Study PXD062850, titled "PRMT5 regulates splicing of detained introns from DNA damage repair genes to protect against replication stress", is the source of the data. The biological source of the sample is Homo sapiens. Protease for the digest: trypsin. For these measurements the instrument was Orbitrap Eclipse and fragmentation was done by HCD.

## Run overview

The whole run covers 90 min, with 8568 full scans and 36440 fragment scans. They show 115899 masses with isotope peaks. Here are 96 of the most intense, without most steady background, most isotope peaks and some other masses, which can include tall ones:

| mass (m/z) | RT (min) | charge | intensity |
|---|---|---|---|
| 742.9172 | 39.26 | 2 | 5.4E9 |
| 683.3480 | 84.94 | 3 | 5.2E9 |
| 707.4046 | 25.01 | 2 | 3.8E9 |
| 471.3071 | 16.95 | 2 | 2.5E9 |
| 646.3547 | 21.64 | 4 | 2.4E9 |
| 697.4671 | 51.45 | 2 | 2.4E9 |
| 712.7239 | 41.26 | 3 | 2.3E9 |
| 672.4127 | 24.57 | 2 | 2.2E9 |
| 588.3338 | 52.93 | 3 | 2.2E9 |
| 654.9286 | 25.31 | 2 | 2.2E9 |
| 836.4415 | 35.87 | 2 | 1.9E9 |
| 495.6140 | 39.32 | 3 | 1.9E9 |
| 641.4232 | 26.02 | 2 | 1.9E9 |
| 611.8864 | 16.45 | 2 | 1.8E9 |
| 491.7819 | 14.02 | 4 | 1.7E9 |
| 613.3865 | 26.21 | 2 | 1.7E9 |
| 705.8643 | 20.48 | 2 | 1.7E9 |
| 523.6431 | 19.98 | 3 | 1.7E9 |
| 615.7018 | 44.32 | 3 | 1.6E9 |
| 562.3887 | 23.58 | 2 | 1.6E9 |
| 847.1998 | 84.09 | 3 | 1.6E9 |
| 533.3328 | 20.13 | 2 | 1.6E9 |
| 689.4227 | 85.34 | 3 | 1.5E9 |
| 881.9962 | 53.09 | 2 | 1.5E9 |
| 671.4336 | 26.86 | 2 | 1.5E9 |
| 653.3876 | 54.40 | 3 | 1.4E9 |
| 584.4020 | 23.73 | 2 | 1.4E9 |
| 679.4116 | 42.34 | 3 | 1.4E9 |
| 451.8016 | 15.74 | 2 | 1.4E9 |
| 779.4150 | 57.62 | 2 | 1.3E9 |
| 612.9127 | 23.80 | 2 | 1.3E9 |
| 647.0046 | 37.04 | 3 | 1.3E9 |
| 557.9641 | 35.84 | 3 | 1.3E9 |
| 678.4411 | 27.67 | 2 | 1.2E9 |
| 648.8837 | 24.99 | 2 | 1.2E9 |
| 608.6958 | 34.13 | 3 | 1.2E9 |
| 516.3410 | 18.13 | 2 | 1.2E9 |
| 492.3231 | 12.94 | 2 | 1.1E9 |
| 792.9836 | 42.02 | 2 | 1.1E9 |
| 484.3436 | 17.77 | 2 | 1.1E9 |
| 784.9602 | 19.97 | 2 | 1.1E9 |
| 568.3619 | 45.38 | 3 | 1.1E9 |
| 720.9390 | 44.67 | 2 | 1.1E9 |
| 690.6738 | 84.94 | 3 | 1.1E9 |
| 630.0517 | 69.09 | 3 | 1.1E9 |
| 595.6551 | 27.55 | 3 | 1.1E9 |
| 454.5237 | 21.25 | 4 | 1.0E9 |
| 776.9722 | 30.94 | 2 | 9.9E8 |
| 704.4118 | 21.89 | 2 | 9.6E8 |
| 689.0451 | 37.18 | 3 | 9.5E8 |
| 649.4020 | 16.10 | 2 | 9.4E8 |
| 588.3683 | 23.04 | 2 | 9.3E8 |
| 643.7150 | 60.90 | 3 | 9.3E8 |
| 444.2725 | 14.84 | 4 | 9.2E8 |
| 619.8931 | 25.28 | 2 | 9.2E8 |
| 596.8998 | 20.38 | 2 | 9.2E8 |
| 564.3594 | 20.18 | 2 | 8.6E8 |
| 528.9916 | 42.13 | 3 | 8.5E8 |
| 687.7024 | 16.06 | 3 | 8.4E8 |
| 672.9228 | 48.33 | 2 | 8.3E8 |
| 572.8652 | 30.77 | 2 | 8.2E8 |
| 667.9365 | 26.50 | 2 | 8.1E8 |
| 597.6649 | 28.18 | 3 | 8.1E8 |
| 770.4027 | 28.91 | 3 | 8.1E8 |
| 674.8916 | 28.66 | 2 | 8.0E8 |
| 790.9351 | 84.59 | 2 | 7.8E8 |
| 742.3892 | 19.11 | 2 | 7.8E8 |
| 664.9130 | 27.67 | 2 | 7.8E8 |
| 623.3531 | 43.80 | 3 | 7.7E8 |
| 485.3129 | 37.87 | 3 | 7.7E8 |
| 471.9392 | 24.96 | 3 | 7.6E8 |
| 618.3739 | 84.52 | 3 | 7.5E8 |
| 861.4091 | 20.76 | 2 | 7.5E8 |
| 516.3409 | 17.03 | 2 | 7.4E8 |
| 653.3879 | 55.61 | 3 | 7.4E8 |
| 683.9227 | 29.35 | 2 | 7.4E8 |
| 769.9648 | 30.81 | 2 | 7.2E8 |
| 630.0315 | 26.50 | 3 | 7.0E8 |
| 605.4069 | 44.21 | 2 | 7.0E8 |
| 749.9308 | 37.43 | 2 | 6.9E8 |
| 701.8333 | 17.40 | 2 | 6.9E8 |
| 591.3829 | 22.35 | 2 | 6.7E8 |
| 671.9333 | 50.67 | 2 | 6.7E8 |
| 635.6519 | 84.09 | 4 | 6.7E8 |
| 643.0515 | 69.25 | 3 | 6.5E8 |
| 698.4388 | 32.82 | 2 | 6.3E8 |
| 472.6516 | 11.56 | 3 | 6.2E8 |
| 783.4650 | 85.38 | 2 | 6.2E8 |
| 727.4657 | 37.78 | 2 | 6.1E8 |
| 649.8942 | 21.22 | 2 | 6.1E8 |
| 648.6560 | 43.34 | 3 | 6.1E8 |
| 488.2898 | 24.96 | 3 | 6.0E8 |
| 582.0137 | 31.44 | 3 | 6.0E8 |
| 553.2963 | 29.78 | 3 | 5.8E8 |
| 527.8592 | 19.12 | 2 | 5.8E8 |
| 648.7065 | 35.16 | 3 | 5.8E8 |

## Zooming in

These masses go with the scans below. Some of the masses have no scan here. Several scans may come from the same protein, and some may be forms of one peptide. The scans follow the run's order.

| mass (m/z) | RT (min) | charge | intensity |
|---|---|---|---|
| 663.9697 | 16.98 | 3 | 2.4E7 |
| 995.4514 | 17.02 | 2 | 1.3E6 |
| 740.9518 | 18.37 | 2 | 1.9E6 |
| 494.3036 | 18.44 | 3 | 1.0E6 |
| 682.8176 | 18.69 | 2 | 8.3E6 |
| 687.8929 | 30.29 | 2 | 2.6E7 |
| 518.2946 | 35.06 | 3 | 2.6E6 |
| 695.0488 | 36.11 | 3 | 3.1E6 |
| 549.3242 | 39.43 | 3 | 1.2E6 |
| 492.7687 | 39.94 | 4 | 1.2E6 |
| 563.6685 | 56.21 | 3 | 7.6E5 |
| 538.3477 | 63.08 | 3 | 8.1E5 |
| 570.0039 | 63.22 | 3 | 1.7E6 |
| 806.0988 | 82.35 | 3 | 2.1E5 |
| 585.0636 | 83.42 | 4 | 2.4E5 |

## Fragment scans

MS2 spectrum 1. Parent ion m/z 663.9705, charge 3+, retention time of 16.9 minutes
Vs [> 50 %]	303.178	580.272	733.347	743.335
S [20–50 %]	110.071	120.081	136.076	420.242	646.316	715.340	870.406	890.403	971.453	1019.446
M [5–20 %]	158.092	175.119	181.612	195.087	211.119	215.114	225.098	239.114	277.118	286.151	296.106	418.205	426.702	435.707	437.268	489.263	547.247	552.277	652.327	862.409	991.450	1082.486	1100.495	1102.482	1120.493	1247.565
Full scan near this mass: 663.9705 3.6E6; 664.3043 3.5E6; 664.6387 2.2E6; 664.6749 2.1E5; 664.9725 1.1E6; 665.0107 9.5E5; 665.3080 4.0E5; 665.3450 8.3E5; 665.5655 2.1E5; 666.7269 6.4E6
Fragment assignments: {"y7+": 733.347, "y3+": 303.178, "b3+": 743.335, "b2+": 580.272, "immonium H": 110.071, "immonium F": 120.081, "immonium Y": 136.076, "y8+": 870.406, "a3+": 715.340, "y6+": 646.316, "b5+": 1019.446, "b1+": 420.242, "b4+": 890.403, "y9+": 971.453, "y1+": 175.119, "y5+": 547.247, "y4+": 418.205, "y10+": 1100.495, "b6+": 1120.493, "y11+": 1247.565, "y8++": 435.707, "int(TH)": 239.114, "a4+": 862.409, "b6-H2O+": 1102.482, "y1-NH3+": 158.092, "y8-H2O++": 426.702, "int(HS)": 225.098, "a2+": 552.277, "y2-NH3+": 215.114, "y3-NH3+": 286.151, "y10-H2O+": 1082.486, "int(FE)": 277.118, "a5+": 991.450, "int(TH-CO)": 211.119}
Best match: [TMTpro]-DC[Carbamidomethyl]YFETHSVEDAGR
Match confidence: 0.99

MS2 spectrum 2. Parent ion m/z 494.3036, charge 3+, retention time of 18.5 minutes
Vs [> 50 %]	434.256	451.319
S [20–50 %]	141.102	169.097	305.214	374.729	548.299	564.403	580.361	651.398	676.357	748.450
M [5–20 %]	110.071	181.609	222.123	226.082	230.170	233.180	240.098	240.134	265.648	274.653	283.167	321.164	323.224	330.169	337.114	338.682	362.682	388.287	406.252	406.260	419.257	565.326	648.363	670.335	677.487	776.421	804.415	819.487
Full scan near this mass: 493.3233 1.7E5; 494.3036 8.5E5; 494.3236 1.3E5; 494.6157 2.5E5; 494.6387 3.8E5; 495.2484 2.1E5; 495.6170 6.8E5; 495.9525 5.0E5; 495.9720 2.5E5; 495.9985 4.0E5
Fragment assignments: {"y1+": 451.319, "b1+": 434.256, "y2+": 564.403, "intact tag": 305.214, "b2+": 548.299, "b3+": 676.357, "b4+": 804.415, "y3+": 677.487, "a3+": 648.363, "a1+": 406.260, "a4+": 776.421}
Best match: [TMTpro]-ENQQLIK[TMTpro]
Match confidence: 0.99

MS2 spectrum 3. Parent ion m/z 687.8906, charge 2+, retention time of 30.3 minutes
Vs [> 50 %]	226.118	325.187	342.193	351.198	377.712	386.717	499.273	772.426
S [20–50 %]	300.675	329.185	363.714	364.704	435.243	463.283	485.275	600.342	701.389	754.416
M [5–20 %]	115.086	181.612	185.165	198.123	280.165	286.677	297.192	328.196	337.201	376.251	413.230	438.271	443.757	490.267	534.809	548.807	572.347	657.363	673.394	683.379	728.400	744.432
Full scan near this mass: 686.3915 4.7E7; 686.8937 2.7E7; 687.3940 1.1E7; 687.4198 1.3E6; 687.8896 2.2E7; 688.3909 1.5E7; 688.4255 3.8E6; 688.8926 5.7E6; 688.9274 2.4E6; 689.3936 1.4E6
Fragment assignments: {"int(PQ)": 226.118, "b7++": 499.273, "b5-H2O++": 377.712, "b5+": 772.426, "b5++": 386.717, "int(PQV)": 325.187, "b4+": 701.389, "b3+": 600.342, "b2+": 463.283, "b6++": 435.243, "b5-H2O+": 754.416, "b1+": 376.251, "int(PQ-CO)": 198.123, "b4-H2O+": 683.379, "b7-H2O++": 490.267, "a3+": 572.347, "y6-NH3+": 657.363, "a5+": 744.432, "a4+": 673.394, "b8++": 548.807, "int(PQVL)": 438.271}
Best match: [TMTpro]-ASHTAPQVLF
Match confidence: 0.99

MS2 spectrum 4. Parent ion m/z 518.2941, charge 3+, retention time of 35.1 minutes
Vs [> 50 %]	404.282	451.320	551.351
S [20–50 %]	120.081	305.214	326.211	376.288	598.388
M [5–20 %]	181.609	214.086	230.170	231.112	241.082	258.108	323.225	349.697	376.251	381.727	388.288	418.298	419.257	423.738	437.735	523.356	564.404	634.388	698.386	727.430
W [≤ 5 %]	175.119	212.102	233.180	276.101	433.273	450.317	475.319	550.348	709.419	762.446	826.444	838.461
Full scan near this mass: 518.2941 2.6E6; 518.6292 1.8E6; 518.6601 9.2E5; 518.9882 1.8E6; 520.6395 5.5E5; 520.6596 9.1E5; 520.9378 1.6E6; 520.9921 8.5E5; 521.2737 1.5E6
Fragment assignments: {"b2+": 551.351, "b1+": 404.282, "y1+": 451.320, "y2+": 598.388, "immonium F": 120.081, "intact tag": 305.214, "a1+": 376.288, "b3+": 698.386, "b3-CH4SO+": 634.388, "a2+": 523.356, "y3+": 727.430, "int(QE)": 258.108, "y3-H2O+": 709.419, "b4+": 826.444, "int(M[Oxidation]Q)": 276.101, "y4-NH3+": 838.461, "b4-CH4SO+": 762.446}
Best match: [TMTpro]-VFM[Oxidation]QEFK[TMTpro]
Match confidence: 0.99

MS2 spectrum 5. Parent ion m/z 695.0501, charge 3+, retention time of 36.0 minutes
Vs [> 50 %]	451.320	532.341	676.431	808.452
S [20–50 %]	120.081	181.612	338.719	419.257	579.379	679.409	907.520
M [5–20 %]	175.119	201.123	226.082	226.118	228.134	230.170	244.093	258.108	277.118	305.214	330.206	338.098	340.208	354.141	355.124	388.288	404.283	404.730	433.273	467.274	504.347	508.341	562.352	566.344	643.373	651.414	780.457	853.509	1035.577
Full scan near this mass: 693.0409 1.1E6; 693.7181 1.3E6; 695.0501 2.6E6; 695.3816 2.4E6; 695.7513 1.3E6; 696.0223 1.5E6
Fragment assignments: {"b4+": 808.452, "b2+": 532.341, "y3+": 676.431, "y1+": 451.320, "b3+": 679.409, "b1+": 419.257, "b5+": 907.520, "immonium F": 120.081, "y3++": 338.719, "y2+": 579.379, "intact tag": 305.214, "int(EN-H2O)": 226.082, "y2-NH3+": 562.352, "a2+": 504.347, "a4+": 780.457, "int(VQ)": 228.134, "int(EN)": 244.093, "int(QE)": 258.108, "b6+": 1035.577, "y3-NH3++": 330.206, "a3+": 651.414, "int(PQ)": 226.118, "int(FE)": 277.118}
Best match: [TMTpro]-NLFEVQENEPQK[TMTpro]
Match confidence: 0.99

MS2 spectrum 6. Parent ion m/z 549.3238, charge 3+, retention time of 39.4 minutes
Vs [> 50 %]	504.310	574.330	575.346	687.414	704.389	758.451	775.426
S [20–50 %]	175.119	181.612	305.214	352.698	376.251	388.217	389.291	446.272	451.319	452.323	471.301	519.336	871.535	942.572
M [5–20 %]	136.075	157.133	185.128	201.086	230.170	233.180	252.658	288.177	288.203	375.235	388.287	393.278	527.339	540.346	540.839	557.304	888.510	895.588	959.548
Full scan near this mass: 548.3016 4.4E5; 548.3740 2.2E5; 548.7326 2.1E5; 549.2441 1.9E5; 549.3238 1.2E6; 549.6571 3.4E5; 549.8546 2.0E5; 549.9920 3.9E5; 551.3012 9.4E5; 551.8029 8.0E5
Fragment assignments: {"b5+": 775.426, "b4+": 704.389, "y7+": 758.451, "b2+": 504.310, "y6+": 687.414, "b3+": 575.346, "y5+": 574.330, "intact tag": 305.214, "y4+": 446.272, "y1+": 175.119, "b1+": 376.251, "y8+": 871.535, "y9+": 942.572, "int(AE)": 201.086, "int(AL-CO)": 157.133, "y3+": 375.235, "y5-NH3+": 557.304, "b6+": 888.510, "int(AL)": 185.128, "b7+": 959.548, "y2+": 288.203}
Best match: [TMTpro]-AQAEALALQASLR
Match confidence: 0.99

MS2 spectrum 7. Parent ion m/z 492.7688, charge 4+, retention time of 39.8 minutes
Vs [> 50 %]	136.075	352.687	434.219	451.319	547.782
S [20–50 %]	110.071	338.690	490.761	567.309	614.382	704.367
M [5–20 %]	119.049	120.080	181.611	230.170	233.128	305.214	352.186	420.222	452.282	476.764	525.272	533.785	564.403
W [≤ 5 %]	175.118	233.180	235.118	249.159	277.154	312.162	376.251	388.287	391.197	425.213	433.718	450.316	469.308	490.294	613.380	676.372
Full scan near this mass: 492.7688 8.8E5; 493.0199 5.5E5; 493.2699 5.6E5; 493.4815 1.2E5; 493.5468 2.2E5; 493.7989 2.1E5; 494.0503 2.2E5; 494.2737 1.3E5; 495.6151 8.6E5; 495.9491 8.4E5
Fragment assignments: {"b3++": 352.687, "immonium Y": 136.075, "b4++": 434.219, "y1+": 451.319, "b6++": 547.782, "b3+": 704.367, "b2+": 567.309, "y2+": 614.382, "b5++": 490.761, "immonium H": 110.071, "intact tag": 305.214, "immonium F": 120.080, "b1+": 452.282, "int(YL-CO)": 249.159, "a3+": 676.372, "int(YLN)": 391.197, "b4-H2O++": 425.213, "int(YL)": 277.154}
Best match: [TMTpro]-FDHYLNPYYK[TMTpro]
Match confidence: 0.99

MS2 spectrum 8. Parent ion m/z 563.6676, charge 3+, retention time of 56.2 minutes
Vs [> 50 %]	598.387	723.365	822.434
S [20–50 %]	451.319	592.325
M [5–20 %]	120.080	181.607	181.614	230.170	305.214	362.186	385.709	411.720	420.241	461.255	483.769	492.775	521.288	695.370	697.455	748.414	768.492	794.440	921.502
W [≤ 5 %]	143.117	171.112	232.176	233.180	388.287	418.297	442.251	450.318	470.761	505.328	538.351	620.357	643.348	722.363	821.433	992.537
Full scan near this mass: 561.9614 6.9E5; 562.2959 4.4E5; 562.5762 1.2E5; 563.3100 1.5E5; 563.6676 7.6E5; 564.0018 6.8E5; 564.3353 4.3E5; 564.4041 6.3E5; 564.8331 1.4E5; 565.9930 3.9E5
Fragment assignments: {"b4+": 723.365, "b5+": 822.434, "y2+": 598.387, "y1+": 451.319, "b3+": 592.325, "y3+": 697.455, "intact tag": 305.214, "immonium F": 120.080, "y4+": 768.492, "a4+": 695.370, "b6+": 921.502, "b2+": 521.288, "a5+": 794.440, "b1+": 420.241, "int(VA-CO)": 143.117, "int(VA)": 171.112, "b7+": 992.537}
Best match: [TMTpro]-DTAMVVAVFK[TMTpro]
Match confidence: 0.99

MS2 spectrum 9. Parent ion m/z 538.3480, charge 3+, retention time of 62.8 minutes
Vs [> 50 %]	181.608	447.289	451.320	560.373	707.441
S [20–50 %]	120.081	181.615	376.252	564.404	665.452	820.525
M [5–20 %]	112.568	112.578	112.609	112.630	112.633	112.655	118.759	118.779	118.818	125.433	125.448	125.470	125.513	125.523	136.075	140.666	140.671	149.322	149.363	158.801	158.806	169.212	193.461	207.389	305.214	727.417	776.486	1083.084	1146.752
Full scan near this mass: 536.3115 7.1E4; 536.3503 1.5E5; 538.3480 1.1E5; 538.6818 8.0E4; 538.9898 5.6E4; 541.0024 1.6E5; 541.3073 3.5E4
Fragment assignments: {"b3+": 560.373, "b4+": 707.441, "y1+": 451.320, "b2+": 447.289, "immonium F": 120.081, "y2+": 564.404, "y3+": 665.452, "b1+": 376.252, "b5+": 820.525, "y4-NH3+": 776.486, "intact tag": 305.214}
Best match: [TMTpro]-AALFLQTLK[TMTpro]
Match confidence: 0.99

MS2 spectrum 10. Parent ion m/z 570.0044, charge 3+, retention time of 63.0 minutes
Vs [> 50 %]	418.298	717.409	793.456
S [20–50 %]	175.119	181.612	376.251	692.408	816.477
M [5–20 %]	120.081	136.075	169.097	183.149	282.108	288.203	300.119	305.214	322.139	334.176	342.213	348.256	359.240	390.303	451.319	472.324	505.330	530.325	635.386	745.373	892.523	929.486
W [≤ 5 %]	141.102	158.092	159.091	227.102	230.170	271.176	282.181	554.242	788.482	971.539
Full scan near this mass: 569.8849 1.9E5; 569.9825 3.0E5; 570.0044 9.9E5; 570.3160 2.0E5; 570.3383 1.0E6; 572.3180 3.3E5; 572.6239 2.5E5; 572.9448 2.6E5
Fragment assignments: {"b4+": 717.409, "b1+": 418.298, "y7+": 793.456, "y6+": 692.408, "b5+": 816.477, "y1+": 175.119, "immonium Y": 136.075, "a1+": 390.303, "y8+": 892.523, "intact tag": 305.214, "y3+": 359.240, "y5+": 635.386, "y4+": 472.324, "int(PSD)": 300.119, "int(PSD-H2O)": 282.108, "int(TGY)": 322.139, "y3-NH3+": 342.213, "y2+": 288.203, "int(GYL)": 334.176, "y2-NH3+": 271.176, "y1-NH3+": 158.092, "a5+": 788.482}
Best match: [TMTpro]-LPSDVVTGYLALR
Match confidence: 0.99

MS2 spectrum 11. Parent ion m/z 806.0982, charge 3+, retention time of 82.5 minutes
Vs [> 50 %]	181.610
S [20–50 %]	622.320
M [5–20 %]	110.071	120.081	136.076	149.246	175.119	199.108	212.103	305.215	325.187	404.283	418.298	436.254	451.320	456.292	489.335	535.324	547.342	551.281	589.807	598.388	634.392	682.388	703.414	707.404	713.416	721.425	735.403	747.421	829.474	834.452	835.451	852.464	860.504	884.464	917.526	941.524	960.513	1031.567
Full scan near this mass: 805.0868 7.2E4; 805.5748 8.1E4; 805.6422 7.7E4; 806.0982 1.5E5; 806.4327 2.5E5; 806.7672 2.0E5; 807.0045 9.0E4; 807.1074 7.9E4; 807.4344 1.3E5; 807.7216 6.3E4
Fragment assignments: {"b4+": 721.425, "y8+": 884.464, "y6+": 682.388, "b1+": 436.254, "b4-H2O+": 703.414, "b3+": 634.392, "intact tag": 305.215, "y1+": 175.119, "b2+": 535.324, "y4+": 456.292, "b5+": 852.464, "b5-H2O+ 13C": 835.451, "b5-H2O+": 834.452, "int(PNL)": 325.187}
Best match: [TMTpro]-MVVSMPNLQDIAMPELAPR
Match confidence: 0.99

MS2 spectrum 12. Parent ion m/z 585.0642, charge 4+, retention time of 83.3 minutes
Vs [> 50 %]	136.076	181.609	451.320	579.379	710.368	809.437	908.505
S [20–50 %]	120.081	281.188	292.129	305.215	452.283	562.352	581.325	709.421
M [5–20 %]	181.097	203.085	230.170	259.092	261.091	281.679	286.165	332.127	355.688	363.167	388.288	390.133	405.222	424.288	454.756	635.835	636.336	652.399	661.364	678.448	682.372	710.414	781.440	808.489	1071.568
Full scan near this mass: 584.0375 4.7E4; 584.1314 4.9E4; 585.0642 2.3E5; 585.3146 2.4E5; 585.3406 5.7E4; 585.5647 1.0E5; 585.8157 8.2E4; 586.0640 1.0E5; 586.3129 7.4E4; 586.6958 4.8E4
Fragment assignments: {"b3+": 710.368, "y1+": 451.320, "b4+": 809.437, "b5+": 908.505, "immonium Y": 136.076, "y2+": 579.379, "y2-NH3+": 562.352, "int(YQ)": 292.129, "b1+": 452.283, "b2+": 581.325, "immonium F": 120.081, "intact tag": 305.215, "int(YQA)": 363.167, "int(ME)": 261.091, "y3+": 678.448, "b6+": 1071.568, "y2-NH3++": 281.679, "a3+": 682.372, "a4+": 781.440, "int(EE)": 259.092, "int(MEE)": 390.133, "a1+": 424.288, "int(AM)": 203.085, "int(AME)": 332.127}
Best match: [TMTpro]-FEEVVYQAMEEVQK[TMTpro]
Match confidence: 0.99

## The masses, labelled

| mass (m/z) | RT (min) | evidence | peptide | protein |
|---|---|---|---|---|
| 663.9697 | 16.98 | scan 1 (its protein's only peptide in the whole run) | [TMTpro]-DC[Carbamidomethyl]YFETHSVEDAGR | TTC5 (rests on one peptide) |
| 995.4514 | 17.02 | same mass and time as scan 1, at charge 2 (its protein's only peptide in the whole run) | [TMTpro]-DC[Carbamidomethyl]YFETHSVEDAGR | TTC5 (rests on one peptide) |
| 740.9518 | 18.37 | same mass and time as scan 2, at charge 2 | [TMTpro]-ENQQLIK[TMTpro] | TACC3 |
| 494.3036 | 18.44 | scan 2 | [TMTpro]-ENQQLIK[TMTpro] | TACC3 |
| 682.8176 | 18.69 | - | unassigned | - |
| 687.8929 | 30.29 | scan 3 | [TMTpro]-ASHTAPQVLF | ARPC2 |
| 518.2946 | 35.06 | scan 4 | [TMTpro]-VFM[Oxidation]QEFK[TMTpro] | ARPC2 |
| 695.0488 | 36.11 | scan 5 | [TMTpro]-NLFEVQENEPQK[TMTpro] | CACNA2D2 |
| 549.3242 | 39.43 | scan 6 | [TMTpro]-AQAEALALQASLR | TACC3 |
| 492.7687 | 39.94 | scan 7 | [TMTpro]-FDHYLNPYYK[TMTpro] | SFSWAP |
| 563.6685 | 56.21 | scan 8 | [TMTpro]-DTAMVVAVFK[TMTpro] | KDM5A |
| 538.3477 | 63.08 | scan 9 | [TMTpro]-AALFLQTLK[TMTpro] | SFSWAP |
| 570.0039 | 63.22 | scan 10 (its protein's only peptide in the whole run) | [TMTpro]-LPSDVVTGYLALR | INO80C (rests on one peptide) |
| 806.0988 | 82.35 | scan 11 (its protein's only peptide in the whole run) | [TMTpro]-MVVSMPNLQDIAMPELAPR | DENND3 (rests on one peptide) |
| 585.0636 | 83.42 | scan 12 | [TMTpro]-FEEVVYQAMEEVQK[TMTpro] | TACC3 |

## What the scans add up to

- Scans 2, 6 and 12: 3 peptides of Transforming acidic coiled-coil-containing protein 3 (TACC3, Q9Y6A5). These scans cover residues 101-107, 679-692 and 789-801 of its 838 residues.
- Scans 3 and 4: 2 peptides of Actin-related protein 2/3 complex subunit 2 (ARPC2, O15144). These scans cover residues 180-186 and 191-200 of its 300 residues.
- Scans 7 and 9: 2 peptides of Splicing factor, suppressor of white-apricot homolog (SFSWAP, Q12872). These scans cover residues 245-254 and 687-695 of its 951 residues.